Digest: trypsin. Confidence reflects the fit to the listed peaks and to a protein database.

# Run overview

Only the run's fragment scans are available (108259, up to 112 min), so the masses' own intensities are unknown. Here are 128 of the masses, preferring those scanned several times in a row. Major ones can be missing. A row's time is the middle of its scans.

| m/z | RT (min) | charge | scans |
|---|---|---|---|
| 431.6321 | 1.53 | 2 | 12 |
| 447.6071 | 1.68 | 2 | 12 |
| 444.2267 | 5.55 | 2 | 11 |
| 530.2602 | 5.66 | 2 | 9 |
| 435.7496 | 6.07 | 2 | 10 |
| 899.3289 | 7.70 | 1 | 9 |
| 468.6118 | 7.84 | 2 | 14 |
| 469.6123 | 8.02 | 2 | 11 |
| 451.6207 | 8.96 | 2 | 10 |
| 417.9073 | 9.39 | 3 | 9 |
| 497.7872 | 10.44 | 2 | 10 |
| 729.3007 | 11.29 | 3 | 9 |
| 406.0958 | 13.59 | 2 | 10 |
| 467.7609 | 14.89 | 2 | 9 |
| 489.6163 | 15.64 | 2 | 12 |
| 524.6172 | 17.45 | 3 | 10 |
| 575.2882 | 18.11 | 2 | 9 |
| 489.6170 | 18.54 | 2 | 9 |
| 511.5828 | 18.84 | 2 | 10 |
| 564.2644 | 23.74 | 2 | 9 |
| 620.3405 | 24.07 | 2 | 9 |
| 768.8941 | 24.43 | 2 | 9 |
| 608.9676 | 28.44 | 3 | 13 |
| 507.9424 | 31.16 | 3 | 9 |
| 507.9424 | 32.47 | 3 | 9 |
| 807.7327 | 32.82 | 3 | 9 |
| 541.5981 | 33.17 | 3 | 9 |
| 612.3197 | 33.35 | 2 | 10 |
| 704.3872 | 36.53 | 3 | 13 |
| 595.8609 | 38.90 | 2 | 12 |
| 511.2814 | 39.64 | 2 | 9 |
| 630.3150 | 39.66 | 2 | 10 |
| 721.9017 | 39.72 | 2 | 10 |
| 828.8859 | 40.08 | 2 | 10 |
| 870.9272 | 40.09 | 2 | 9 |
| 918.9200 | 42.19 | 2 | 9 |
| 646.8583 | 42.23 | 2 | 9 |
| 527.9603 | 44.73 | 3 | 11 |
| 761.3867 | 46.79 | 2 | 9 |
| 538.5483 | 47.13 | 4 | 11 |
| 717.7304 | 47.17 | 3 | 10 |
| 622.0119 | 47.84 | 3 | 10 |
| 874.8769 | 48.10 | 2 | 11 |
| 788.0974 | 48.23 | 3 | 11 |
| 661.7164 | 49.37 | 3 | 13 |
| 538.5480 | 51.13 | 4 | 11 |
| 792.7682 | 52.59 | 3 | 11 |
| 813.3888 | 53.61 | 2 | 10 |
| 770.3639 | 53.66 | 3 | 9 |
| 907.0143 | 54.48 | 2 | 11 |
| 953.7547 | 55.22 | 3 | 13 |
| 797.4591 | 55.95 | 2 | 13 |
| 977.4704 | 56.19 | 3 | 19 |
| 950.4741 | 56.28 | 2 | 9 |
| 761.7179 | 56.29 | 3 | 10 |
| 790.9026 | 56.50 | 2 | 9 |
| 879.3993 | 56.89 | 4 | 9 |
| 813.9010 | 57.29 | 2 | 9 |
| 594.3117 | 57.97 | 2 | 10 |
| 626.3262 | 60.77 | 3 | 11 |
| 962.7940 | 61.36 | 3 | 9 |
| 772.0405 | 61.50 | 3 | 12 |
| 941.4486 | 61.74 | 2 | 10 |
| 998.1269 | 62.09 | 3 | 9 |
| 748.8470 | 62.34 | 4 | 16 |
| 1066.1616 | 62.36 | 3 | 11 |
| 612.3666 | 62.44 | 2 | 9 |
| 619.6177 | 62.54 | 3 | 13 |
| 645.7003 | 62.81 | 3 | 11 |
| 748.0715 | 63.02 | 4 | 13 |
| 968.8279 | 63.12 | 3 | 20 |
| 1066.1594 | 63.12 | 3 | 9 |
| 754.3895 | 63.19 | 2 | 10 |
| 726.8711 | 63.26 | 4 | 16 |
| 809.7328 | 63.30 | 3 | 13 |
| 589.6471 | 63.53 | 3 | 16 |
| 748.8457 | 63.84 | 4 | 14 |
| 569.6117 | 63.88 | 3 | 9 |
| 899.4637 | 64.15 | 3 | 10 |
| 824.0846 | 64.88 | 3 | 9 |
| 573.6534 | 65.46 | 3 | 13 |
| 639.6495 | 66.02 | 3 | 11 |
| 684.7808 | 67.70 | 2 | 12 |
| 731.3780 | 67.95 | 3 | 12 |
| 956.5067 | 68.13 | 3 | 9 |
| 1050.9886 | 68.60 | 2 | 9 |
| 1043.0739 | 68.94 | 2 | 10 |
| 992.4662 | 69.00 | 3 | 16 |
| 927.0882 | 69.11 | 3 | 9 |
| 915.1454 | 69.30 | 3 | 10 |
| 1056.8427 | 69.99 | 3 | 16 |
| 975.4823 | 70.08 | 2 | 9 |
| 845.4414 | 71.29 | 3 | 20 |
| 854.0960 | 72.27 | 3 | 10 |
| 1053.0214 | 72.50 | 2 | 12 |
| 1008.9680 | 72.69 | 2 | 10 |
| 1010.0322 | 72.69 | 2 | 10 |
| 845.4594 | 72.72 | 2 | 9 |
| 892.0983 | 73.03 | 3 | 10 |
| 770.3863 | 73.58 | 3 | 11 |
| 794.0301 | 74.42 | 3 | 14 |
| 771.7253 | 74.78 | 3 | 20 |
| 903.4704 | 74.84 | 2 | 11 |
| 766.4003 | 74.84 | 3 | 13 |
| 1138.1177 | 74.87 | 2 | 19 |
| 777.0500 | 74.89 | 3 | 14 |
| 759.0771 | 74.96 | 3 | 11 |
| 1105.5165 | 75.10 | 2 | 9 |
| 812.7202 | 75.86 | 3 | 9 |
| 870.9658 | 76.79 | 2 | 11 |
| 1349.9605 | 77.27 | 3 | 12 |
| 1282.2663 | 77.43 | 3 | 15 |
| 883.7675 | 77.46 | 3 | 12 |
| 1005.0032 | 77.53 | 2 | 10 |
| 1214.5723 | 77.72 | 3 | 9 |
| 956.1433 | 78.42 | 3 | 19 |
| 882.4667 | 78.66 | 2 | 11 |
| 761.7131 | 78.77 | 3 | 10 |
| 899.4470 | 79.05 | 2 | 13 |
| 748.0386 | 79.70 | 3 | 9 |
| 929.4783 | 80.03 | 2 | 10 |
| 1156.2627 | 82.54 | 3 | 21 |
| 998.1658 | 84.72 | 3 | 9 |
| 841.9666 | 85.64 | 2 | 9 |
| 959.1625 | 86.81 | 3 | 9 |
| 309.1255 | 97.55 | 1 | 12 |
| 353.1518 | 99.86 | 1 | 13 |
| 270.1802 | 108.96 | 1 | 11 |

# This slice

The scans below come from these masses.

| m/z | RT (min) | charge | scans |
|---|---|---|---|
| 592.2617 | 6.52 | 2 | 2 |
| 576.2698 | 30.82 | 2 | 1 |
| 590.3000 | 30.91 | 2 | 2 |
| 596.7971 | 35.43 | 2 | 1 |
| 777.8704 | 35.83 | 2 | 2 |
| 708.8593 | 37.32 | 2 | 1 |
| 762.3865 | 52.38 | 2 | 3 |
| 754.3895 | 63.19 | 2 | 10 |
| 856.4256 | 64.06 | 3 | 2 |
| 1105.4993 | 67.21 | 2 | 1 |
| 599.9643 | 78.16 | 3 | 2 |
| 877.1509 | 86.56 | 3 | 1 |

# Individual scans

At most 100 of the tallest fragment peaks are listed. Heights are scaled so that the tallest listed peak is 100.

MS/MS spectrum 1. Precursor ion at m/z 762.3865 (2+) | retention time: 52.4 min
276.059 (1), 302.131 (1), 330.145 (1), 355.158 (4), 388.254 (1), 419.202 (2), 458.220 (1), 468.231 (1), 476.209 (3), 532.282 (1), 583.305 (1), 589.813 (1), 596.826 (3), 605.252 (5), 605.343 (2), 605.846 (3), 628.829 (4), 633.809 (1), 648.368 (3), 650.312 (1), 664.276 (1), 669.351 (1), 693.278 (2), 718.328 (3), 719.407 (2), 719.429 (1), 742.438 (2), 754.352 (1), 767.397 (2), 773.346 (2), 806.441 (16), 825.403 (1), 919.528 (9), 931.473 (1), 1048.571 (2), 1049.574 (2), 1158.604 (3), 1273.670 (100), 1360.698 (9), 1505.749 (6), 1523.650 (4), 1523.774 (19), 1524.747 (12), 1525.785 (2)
Assigned peaks: y3 +LQK 388.25 | y5 +M(+15.99)I 648.37 | y6 +A 719.41 | y7 +S 806.44 | y8 +I 919.53 | y9 +E 1048.57 | y11 +PQ 1273.67 | y12 +S 1360.70 | b4 476.21 | b5 +E 605.25 | b6 +I 718.33 | y7-CH4SO 742.44 | y10-H2O 1158.60 | y11-NH3++ 628.83 | b3-H2O 330.15 | precursor 1523.77 | internal PQE 355.16 | internal QEIS 458.22 | y9 isotope 1049.57
Top candidate: YSPQEISAM(+15.99)ILQK (confidence 99%)

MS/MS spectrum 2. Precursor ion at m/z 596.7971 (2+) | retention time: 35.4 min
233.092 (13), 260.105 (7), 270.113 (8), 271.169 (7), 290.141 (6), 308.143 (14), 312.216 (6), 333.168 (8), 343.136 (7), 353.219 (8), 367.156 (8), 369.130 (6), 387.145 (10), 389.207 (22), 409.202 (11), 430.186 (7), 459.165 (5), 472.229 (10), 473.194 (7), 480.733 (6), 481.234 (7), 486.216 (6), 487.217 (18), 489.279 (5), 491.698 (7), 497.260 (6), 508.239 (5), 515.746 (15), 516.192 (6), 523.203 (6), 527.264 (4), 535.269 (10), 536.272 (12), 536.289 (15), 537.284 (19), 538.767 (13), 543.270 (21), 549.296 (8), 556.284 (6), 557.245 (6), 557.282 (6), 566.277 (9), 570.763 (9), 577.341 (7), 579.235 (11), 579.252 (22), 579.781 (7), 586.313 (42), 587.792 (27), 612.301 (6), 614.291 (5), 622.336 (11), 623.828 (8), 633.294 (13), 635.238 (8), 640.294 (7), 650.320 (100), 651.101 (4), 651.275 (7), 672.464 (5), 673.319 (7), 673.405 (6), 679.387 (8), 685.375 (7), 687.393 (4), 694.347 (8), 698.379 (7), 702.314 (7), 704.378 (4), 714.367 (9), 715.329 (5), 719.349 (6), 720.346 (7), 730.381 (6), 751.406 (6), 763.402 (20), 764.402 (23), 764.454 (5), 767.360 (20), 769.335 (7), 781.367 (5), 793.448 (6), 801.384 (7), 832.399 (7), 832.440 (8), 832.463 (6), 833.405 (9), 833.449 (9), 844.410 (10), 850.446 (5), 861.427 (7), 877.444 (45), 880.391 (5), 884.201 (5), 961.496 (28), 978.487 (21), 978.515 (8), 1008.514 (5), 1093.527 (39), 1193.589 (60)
Assigned peaks: y2 +DR 290.14 | y3 +V 389.21 | y4 +F 536.29 | y5 +N 650.32 | y6 +L 763.40 | y7 +N 877.44 | y8 +T 978.49 | y9 +D 1093.53 | b4 430.19 | b5 +L 543.27 | y5-NH3 633.29 | y8-H2O++ 480.73 | y8-NH3++ 481.23 | b6-NH3 640.29 | precursor-H2O++ 587.79
Top candidate: VDTNLNFVDR (confidence 99%)

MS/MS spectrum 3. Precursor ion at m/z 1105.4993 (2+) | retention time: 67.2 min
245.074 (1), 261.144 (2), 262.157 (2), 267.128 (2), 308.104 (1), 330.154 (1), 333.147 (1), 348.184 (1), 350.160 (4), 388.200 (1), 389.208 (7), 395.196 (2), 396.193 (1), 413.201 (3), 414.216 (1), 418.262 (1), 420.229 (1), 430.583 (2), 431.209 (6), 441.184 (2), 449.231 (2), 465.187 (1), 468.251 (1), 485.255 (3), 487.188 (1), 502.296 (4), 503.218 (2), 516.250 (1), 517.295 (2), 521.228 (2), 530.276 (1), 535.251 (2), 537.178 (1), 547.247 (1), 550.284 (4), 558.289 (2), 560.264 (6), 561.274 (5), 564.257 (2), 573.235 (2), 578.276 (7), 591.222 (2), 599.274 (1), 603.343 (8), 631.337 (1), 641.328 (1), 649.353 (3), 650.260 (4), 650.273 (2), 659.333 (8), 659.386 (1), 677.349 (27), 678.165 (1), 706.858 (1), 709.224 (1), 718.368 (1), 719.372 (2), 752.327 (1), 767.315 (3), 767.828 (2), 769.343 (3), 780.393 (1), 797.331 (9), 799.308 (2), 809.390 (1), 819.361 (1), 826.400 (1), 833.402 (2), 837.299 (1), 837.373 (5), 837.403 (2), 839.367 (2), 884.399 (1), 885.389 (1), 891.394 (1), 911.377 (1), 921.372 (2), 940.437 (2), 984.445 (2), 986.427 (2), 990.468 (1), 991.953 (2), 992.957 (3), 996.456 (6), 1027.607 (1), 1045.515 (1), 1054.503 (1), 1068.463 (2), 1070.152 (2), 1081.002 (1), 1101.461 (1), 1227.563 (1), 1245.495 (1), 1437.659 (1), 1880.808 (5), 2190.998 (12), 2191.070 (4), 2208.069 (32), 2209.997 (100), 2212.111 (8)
Assigned peaks: y3 +QNK 389.21 | y4 +I 502.30 | y5 +T 603.34 | y6 +D 718.37 | y7 +D 833.40 | y8 +Y 996.46 | y12++ 767.32 | y15 +TFV 1880.81 | b4 431.21 | b5 +F 578.28 | b6 +V 677.35 | b7 +C(+57.02) 837.37 | b8 +F 984.45 | b4-H2O 413.20 | b5-H2O 560.26 | b6-H2O 659.33 | b7-H2O 819.36 | a5 550.28 | a6 649.35
Top candidate: LDTTFVC(+57.02)FTEYDDTIQNK (confidence 99%)

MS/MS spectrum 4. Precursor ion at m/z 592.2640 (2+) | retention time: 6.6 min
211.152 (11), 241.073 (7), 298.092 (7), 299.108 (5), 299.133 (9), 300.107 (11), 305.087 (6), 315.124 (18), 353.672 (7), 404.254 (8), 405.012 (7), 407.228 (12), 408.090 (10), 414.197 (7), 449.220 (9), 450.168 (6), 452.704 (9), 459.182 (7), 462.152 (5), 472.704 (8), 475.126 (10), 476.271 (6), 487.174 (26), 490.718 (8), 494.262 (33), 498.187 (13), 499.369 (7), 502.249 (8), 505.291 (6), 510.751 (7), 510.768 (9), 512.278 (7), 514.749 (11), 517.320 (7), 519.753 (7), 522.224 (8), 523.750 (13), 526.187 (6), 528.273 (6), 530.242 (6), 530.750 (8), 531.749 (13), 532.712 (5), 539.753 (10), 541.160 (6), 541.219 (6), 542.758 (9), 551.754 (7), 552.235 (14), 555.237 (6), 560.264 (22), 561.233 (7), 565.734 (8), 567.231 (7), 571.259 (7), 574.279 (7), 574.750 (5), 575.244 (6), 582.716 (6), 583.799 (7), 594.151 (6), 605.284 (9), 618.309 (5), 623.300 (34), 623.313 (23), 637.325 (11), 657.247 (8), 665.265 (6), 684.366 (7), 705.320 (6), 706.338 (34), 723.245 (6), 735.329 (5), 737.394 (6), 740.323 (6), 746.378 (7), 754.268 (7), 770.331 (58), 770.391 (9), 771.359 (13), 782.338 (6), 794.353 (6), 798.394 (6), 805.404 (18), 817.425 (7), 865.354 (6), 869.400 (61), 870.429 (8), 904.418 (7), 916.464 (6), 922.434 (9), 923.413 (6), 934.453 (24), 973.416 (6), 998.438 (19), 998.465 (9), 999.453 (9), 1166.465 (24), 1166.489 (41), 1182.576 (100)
Assigned peaks: y3 +M(+15.99)LK 407.23 | y4 +S 494.26 | y5 +E 623.31 | y6 +M(+15.99) 770.33 | y7 +V 869.40 | y8 +E 998.47 | b3 +GQE 315.12 | b4 +V 414.20 | b5 +M(+15.99) 561.23 | y5-H2O 605.28 | y6-CH4SO 706.34 | y7-CH4SO 805.40 | y8-CH4SO 934.45 | y8-H2O++ 490.72 | y9-NH3++ 555.24
Top candidate: GQEVM(+15.99)ESM(+15.99)LK (confidence 99%)

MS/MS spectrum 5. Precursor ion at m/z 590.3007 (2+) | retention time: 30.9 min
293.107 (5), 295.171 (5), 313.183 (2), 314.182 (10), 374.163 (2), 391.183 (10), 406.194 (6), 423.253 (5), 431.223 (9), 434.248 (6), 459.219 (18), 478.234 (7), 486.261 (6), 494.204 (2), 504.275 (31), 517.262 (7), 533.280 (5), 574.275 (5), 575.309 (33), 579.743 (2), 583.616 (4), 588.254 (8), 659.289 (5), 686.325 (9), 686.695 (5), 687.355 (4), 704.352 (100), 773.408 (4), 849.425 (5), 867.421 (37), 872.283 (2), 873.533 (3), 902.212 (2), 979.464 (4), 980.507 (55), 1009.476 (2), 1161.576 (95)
Assigned peaks: y4 504.28 | y5 +A 575.31 | y6 +E 704.35 | y7 +Y 867.42 | y8 +L 980.51 | b3 +QAL 313.18 | y3-NH3 374.16 | y4-H2O 486.26 | y7-H2O 849.43 | y9-H2O++ 517.26 | b3-H2O 295.17 | b4-NH3 459.22 | b5-NH3 588.25 | b6-NH3 659.29 | internal LYE 406.19
Top candidate: QALYEAIESR (confidence 99%)

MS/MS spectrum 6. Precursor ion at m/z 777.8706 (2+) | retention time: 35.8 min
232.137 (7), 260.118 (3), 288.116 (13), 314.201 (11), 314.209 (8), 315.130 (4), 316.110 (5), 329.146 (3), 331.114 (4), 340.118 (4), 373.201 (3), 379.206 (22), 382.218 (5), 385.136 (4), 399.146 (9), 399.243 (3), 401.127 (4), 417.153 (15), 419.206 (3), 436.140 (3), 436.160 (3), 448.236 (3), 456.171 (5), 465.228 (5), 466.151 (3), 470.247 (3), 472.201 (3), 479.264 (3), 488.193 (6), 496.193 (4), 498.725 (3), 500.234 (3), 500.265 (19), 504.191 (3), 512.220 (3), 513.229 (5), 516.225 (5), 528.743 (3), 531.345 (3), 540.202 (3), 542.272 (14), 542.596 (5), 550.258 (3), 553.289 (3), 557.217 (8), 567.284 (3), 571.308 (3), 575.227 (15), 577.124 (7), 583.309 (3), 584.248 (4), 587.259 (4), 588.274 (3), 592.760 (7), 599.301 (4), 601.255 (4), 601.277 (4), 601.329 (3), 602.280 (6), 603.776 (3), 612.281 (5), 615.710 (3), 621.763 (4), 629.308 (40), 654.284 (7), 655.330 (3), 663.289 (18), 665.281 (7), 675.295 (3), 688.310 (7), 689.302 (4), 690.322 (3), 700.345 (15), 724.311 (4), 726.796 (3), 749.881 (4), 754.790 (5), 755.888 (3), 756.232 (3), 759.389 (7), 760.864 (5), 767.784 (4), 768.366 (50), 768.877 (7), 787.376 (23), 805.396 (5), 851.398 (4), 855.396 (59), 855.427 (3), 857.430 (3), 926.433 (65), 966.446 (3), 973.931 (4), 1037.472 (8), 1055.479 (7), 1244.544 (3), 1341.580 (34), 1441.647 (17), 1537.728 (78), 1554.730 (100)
Assigned peaks: y2 +GR 232.14 | y3 +F 379.21 | y4 +Y 542.27 | y6 +PE 768.37 | y7 +S 855.40 | y8 +A 926.43 | y9 +E 1055.48 | y10++ +E 592.76 | y13 +VTG 1441.65 | b3 +LVT 314.21 | b5 +GE 500.27 | b6 +E 629.31 | b7 +A 700.35 | b8 +S 787.38 | y5-NH3 654.28 | y9-H2O 1037.47 | y10-NH3++ 584.25 | y12-NH3++ 663.29 | precursor-H2O++ 768.88 | precursor 1554.73 | internal TGE 288.12 | internal GEE 316.11
Top candidate: LVTGEEASPEYFGR (confidence 99%)

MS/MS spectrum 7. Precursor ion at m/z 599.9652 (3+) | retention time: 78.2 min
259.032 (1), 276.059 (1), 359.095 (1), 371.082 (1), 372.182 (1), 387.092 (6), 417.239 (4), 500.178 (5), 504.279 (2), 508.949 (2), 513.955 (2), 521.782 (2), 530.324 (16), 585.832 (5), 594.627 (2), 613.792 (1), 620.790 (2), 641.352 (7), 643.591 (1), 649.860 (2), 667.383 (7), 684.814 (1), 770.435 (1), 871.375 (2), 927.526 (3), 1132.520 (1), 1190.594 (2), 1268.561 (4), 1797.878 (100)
Assigned peaks: y3 +IER 417.24 | y4 +L 530.32 | y5 +H 667.38 | y7 +FL 927.53 | y8++ +D 521.78 | y9++ +K 585.83 | y10++ +Q 649.86 | y12++ +QL 770.44 | y12+++ 513.96 | b2 +C(+39.99)D 259.03 | b3 +Q 387.09 | b4 +L 500.18 | b10 1268.56 | y10-NH3++ 641.35 | a3 359.10 | precursor 1797.88 | internal QKD 372.18 | internal KDFL 504.28
Top candidate: C(+39.99)DQLQKDFLHLIER (confidence 75%); else another sequence or form (confidence 25%)

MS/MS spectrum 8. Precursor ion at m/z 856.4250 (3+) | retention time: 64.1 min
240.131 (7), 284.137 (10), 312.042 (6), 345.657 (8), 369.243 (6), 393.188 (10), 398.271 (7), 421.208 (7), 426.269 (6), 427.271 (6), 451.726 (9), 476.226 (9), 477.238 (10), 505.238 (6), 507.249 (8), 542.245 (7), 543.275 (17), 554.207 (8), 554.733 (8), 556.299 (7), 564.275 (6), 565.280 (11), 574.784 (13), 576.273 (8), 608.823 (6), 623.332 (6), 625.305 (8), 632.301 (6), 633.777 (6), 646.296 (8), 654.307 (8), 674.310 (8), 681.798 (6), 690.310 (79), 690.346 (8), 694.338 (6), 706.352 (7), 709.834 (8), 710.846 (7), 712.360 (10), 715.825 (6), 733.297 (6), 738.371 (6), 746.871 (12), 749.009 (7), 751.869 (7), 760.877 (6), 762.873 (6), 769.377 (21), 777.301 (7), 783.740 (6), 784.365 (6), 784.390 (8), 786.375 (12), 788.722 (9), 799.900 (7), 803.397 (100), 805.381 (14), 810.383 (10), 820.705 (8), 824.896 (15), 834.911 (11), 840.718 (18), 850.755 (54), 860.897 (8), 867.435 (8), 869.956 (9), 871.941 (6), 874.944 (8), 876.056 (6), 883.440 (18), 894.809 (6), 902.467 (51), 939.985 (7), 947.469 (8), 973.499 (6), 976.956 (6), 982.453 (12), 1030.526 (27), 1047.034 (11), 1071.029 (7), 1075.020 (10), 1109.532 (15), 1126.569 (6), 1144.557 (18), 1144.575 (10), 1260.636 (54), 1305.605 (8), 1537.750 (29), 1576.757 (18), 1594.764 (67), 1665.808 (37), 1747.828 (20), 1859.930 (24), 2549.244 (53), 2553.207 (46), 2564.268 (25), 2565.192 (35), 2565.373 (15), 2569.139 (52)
Assigned peaks: y5 576.27 | y6 +N 690.31 | y6++ 345.66 | y7 +I 803.40 | y8 +V 902.47 | y9 +A 973.50 | y10 +G 1030.53 | y11 +N 1144.58 | b5 543.28 | b8 +EKF 947.47 | b11 +EAL 1260.64 | b12++ +Y 712.36 | b13 +N 1537.75 | b13++ 769.38 | b14 +G 1594.76 | b15 +A 1665.81 | b19++ 1047.03 | y7-NH3 786.38 | y10-NH3++ 507.25 | y11-H2O 1126.57 | y11-NH3++ 564.28 | y17-NH3++ 939.99 | b6-H2O 654.31 | b10-H2O++ 565.28 | b13-NH3++ 760.88 | b14-H2O 1576.76 | b15-NH3++ 824.90 | b16-NH3 1747.83 | b17-H2O 1859.93 | precursor-NH3+++ 850.76
Top candidate: EAQLTEKFEALYNGAVINTGENR (confidence 98%)

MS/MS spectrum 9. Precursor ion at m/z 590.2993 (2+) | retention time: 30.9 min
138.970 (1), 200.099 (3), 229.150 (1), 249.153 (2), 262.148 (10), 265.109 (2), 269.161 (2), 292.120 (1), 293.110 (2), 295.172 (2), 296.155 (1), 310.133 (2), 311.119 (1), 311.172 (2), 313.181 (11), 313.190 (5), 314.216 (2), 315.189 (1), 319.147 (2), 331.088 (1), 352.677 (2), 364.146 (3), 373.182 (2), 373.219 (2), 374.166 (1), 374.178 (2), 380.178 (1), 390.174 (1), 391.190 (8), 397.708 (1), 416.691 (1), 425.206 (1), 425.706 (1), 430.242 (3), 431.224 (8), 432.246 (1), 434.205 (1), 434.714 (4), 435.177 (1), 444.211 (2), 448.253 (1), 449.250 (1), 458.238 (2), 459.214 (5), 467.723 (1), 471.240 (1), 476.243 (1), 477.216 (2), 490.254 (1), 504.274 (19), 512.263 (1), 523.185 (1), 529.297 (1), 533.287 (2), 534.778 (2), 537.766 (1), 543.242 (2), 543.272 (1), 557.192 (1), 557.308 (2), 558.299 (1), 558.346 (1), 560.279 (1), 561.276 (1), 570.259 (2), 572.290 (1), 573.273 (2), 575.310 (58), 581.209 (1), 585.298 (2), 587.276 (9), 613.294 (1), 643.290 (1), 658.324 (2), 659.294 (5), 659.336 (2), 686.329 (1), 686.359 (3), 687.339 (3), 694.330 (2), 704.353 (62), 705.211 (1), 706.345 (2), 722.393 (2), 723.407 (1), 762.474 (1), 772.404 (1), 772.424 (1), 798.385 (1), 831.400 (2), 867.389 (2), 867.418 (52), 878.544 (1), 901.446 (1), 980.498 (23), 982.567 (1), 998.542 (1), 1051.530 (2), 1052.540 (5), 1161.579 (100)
Same precursor as scan 5 and at about the same time. The peaks in common include that scan's b3, y4, y5, y6, y7 and y8.
Assigned peaks: y2 +SR 262.15 | y3 +E 391.19 | y4 +I 504.27 | y5 +A 575.31 | y6 +E 704.35 | y6++ 352.68 | y7 +Y 867.42 | y7++ 434.21 | y8 +L 980.50 | y9 +A 1051.53 | b2 +QA 200.10 | b3 +L 313.19 | b4 +Y 476.24 | y3-H2O 373.18 | y3-NH3 374.17 | y5-H2O 557.31 | y6-H2O 686.33 | y6-NH3 687.34 | y7-H2O++ 425.21 | y7-NH3++ 425.71 | b3-H2O 295.17 | b3-NH3 296.16 | b4-H2O 458.24 | b4-NH3 459.21 | b5-H2O 587.28 | b6-H2O 658.32 | b6-NH3 659.29 | a4 448.25 | internal YE 293.11 | internal YEA 364.15
Top candidate: QALYEAIESR (confidence 99%)

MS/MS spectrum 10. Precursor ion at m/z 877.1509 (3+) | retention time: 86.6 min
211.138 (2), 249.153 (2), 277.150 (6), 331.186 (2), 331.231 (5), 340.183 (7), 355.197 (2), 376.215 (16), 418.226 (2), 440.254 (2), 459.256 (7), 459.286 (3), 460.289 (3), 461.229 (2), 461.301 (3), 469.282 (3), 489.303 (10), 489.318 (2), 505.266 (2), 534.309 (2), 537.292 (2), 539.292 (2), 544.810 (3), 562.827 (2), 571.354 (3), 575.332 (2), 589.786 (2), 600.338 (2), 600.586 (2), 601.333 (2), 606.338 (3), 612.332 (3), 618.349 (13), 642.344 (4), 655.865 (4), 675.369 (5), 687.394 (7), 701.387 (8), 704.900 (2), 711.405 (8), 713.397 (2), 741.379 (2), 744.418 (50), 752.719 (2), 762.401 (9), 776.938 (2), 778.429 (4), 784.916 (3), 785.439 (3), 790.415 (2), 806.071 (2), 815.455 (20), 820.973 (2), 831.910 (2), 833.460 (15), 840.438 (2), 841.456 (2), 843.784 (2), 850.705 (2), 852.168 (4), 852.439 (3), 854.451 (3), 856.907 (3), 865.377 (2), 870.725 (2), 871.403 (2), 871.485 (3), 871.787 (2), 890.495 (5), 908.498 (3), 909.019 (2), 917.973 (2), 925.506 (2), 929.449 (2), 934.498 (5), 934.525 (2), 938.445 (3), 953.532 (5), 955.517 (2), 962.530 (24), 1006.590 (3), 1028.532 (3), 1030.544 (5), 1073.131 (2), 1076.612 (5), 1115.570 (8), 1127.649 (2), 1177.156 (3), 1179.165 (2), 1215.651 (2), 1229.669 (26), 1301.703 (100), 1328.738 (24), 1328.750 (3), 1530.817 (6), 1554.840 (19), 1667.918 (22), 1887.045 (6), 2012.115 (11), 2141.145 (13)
Assigned peaks: y3 +IAK 331.23 | y5 +GA 459.29 | y7 +DI 687.39 | y8 +G 744.42 | y9 +A 815.46 | y10 +F 962.53 | y13 +PEL 1301.70 | y18++ 934.53 | y20 +GS 2012.12 | y21 +E 2141.15 | y23++ +VL 1177.16 | b2 +LY 277.15 | b4 +VL 489.30 | b5 +E 618.35 | b6 +G 675.37 | b7 +S 762.40 | b8 +K 890.50 | b11 +PIE 1229.67 | b12 +V 1328.75 | b13++ +P 713.40 | b14 +E 1554.84 | b15 +L 1667.92 | y13-H2O++ 642.34 | b5-H2O 600.34 | b11-H2O++ 606.34 | b12-H2O++ 655.87 | b13-NH3++ 704.90 | precursor-NH3+++ 871.49 | internal PIE 340.18 | internal YVLE 505.27
Top candidate: LYVLEGSKPIEVPELFAGDIGAIAK (confidence 99%)

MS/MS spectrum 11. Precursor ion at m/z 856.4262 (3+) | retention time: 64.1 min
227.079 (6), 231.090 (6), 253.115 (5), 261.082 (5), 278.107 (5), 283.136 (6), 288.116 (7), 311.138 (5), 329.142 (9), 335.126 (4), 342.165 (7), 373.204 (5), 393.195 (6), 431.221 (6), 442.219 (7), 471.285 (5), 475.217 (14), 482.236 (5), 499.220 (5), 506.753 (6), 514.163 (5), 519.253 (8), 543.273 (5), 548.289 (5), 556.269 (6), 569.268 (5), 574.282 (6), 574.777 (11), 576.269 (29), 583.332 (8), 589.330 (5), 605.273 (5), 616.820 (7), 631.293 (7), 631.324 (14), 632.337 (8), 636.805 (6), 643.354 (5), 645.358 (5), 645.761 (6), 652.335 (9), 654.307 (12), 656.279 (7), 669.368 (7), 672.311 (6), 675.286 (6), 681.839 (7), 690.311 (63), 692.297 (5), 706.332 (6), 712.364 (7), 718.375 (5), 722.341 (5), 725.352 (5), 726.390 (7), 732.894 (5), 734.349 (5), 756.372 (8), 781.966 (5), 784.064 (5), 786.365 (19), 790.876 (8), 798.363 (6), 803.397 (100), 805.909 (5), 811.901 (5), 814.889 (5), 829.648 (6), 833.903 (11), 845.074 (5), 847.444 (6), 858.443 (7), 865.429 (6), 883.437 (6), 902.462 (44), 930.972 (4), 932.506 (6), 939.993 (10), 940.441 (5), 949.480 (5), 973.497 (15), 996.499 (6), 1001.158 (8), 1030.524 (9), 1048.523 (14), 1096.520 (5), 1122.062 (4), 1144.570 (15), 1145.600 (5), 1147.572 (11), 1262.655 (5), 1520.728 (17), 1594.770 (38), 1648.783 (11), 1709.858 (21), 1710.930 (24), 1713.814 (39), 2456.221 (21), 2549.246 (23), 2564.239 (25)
The same precursor as scan 8 and at about the same time. The peaks in common include that scan's b14, y5, y6, y7, y8, y9, y10 and y11.
Assigned peaks: y4 475.22 | y5 +T 576.27 | y6 +N 690.31 | y7 +I 803.40 | y8 +V 902.46 | y9 +A 973.50 | y10 +G 1030.52 | y11 +N 1144.57 | b3 +EAQ 329.14 | b4 +L 442.22 | b5 +T 543.27 | b6 +E 672.31 | b10 1147.57 | b10++ 574.28 | b12++ +LY 712.36 | b14 +NG 1594.77 | b18++ 996.50 | y7-NH3 786.37 | y7-H2O++ 393.20 | y10-H2O++ 506.75 | b3-H2O 311.14 | b6-H2O 654.31 | b13-NH3 1520.73 | b15-NH3 1648.78 | b17-NH3++ 930.97 | internal TGE 288.12
Top candidate: EAQLTEKFEALYNGAVINTGENR (confidence 99%)

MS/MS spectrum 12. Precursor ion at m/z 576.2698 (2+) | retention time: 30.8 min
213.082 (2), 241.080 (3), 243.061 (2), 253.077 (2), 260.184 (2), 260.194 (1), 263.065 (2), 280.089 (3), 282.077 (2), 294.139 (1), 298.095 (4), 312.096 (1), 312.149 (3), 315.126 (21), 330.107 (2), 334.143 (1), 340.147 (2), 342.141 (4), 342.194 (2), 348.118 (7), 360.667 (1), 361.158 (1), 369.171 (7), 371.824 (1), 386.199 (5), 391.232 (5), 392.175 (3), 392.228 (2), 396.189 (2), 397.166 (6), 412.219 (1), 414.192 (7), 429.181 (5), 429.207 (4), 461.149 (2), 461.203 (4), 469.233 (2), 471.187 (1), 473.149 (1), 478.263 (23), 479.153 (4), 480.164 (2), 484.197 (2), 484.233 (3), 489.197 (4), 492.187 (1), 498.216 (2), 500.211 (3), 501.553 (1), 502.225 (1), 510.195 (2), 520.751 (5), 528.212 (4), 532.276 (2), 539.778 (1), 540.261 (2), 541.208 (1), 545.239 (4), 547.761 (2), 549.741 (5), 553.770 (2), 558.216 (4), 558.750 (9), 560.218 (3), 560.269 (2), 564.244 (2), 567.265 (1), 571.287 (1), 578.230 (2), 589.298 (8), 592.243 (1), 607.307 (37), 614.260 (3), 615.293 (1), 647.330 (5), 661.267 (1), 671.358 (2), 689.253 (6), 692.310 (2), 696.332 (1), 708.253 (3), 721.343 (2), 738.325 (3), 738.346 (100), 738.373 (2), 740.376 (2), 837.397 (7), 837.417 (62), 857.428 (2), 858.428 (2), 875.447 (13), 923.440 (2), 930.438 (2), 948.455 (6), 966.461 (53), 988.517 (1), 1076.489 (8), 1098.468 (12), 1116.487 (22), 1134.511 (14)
Compared with scan 4, the neutral mass is about 31.99 Da lighter. Shared peaks include scan 4's b3 and b4. Shifted by that mass: that scan's y6 to 738.35, y7 to 837.42, y8 to 966.46.
Assigned peaks: y2 +LK 260.19 | y3 +M 391.23 | y4 +S 478.26 | y5 +E 607.31 | y6 +M 738.35 | y7 +V 837.42 | y8 +E 966.46 | y9++ +Q 547.76 | b3 +GQE 315.13 | b4 +V 414.19 | b5 +M 545.24 | y5-H2O 589.30 | y6-H2O++ 360.67 | y6-NH3++ 361.16 | y8-H2O 948.46 | y9-H2O 1076.49 | b4-H2O 396.19 | b4-NH3 397.17 | b5-NH3 528.21 | a4 386.20 | precursor-H2O++ 567.27 | internal MES-H2O 330.11 | internal MES 348.12 | internal ESML 461.20 | internal EVME 489.20
Top candidate: GQEVMESMLK (confidence 99%)

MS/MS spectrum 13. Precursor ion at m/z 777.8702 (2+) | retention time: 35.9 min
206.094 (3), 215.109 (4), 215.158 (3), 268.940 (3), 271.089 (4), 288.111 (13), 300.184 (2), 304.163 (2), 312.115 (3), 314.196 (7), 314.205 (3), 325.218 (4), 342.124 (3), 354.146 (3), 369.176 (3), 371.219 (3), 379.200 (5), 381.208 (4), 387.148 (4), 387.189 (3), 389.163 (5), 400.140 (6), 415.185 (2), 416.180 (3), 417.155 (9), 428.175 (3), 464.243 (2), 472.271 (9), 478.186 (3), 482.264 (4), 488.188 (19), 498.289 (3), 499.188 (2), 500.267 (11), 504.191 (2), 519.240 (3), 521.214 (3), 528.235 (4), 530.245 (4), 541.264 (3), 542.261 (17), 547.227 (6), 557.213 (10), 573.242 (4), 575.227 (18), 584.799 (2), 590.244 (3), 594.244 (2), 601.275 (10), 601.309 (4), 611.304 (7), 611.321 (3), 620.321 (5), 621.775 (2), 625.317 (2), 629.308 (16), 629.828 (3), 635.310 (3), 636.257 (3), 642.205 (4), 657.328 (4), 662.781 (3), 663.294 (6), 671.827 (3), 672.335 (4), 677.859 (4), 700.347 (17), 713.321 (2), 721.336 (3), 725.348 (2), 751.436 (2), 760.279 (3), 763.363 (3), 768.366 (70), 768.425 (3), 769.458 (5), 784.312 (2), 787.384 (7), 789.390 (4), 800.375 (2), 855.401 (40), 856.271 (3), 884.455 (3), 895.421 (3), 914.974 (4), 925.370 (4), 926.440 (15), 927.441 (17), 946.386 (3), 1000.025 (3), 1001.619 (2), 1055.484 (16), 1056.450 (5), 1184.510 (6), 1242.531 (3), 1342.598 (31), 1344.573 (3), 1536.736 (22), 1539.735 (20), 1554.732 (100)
Same precursor as scan 6 and at about the same time. Recurring here: that scan's b6, b7, b8, y4, y6, y7, y8 and y9.
Assigned peaks: y4 542.26 | y6 +PE 768.37 | y7 +S 855.40 | y8 +A 926.44 | y9 +E 1055.48 | y9++ 528.24 | y10 +E 1184.51 | y12 +TG 1342.60 | y13++ +V 721.34 | b3 +LVT 314.21 | b5 +GE 500.27 | b6 +E 629.31 | b7 +A 700.35 | b8 +S 787.38 | y9-H2O++ 519.24 | y12-H2O++ 662.78 | y12-NH3++ 663.29 | b5-H2O 482.26 | b6-H2O 611.30 | precursor 1554.73 | internal GEEA 387.15 | internal VTGE 387.19 | y8 isotope 927.44
Top candidate: LVTGEEASPEYFGR (confidence 99%)

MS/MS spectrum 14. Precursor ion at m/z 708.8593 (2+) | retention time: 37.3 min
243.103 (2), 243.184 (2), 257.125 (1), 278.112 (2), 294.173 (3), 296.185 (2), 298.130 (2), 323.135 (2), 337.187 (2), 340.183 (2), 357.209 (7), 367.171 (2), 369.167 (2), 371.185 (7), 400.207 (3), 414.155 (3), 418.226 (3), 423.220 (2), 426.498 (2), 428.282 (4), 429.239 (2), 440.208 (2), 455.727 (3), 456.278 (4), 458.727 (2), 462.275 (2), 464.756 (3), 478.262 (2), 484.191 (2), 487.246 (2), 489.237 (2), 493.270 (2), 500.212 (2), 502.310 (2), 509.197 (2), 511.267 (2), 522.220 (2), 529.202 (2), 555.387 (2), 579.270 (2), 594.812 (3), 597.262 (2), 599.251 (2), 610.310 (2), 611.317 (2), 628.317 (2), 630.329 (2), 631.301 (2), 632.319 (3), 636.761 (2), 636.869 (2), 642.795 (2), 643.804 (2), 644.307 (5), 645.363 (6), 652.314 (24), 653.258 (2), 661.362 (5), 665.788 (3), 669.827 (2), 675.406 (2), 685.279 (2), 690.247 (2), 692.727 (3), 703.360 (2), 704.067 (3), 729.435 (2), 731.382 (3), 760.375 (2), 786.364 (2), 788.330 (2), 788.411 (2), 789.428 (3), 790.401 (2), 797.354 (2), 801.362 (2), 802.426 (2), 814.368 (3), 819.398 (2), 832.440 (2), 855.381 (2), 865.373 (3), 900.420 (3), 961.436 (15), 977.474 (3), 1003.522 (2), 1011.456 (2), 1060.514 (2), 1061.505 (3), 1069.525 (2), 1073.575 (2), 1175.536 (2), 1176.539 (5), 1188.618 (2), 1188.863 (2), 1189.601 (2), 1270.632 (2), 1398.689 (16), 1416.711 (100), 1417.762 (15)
Assigned peaks: y3 +EFK 423.22 | y6 +NNY 814.37 | y7 +F 961.44 | y8 +V 1060.51 | y9 +D 1175.54 | y10++ +K 652.31 | b3 +IKD 357.21 | b4 +V 456.28 | y6-NH3 797.35 | y9-H2O++ 579.27 | y10-NH3++ 643.80 | b3-NH3 340.18 | b8-NH3 977.47 | b8-NH3++ 489.24 | a4 428.28 | precursor 1416.71
Top candidate: IKDVFNNYEFK (confidence 99%)

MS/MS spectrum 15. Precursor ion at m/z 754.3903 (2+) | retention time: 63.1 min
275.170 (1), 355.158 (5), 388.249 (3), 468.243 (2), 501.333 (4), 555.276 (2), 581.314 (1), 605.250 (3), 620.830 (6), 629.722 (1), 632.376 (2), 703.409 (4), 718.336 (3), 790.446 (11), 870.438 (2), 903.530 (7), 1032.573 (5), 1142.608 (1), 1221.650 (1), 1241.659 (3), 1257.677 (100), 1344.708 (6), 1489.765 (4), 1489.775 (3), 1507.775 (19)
Against scan 1, this peptide measures about 15.99 Da lighter. The peaks in common include that scan's b5, b6 and y3. Shifted by that mass: scan 1's y5 to 632.38, y6 to 703.41, y7 to 790.45, y8 to 903.53, y9 to 1032.57.
Assigned peaks: y2 +QK 275.17 | y3 +L 388.25 | y4 +I 501.33 | y5 +M 632.38 | y6 +A 703.41 | y7 +S 790.45 | y8 +I 903.53 | y9 +E 1032.57 | y11 +PQ 1257.68 | y12 +S 1344.71 | b5 605.25 | b6 +I 718.34 | y10-H2O 1142.61 | y11-NH3++ 620.83 | precursor 1507.78 | internal PQE 355.16 | internal PQEI 468.24 | internal PQEIS 555.28
Top candidate: YSPQEISAMILQK (confidence 99%)

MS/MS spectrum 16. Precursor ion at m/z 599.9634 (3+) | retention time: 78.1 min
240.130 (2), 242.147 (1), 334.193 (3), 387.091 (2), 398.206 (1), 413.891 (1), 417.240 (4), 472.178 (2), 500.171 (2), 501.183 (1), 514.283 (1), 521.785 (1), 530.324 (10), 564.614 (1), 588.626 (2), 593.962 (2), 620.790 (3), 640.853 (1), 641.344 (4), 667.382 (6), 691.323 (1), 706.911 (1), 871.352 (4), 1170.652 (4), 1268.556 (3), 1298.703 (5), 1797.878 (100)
Assigned peaks: y3 +IER 417.24 | y4 +L 530.32 | y5 +H 667.38 | y5++ 334.19 | y8++ +DFL 521.79 | y9 +K 1170.65 | y10 +Q 1298.70 | b3 +C(+57.02)DQ(-17.03) 387.09 | b4 +L 500.17 | b7 +QKD 871.35 | b10 +FLH 1268.56 | b11++ +L 691.32 | y10-H2O++ 640.85 | y10-NH3++ 641.34 | a4 472.18 | precursor-H2O+++ 593.96 | precursor 1797.88
Top candidate: C(+57.02)DQ(-17.03)LQKDFLHLIER (confidence 55%); else C(+57.02)DQLQ(-17.03)KDFLHLIER (confidence 20%); else another sequence or form (confidence 25%)

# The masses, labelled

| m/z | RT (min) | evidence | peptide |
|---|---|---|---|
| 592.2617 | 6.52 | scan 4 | GQEVM(+15.99)ESM(+15.99)LK |
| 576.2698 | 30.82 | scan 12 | GQEVMESMLK |
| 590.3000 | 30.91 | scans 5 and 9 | QALYEAIESR |
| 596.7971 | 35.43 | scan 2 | VDTNLNFVDR |
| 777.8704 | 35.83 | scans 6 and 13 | LVTGEEASPEYFGR |
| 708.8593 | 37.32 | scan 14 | IKDVFNNYEFK |
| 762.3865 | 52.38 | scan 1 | YSPQEISAM(+15.99)ILQK |
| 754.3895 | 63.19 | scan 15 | YSPQEISAMILQK |
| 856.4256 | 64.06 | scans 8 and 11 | EAQLTEKFEALYNGAVINTGENR |
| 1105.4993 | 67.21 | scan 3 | LDTTFVC(+57.02)FTEYDDTIQNK |
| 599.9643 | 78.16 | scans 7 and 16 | C(+39.99)DQLQKDFLHLIER (uncertain) |
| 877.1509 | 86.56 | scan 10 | LYVLEGSKPIEVPELFAGDIGAIAK |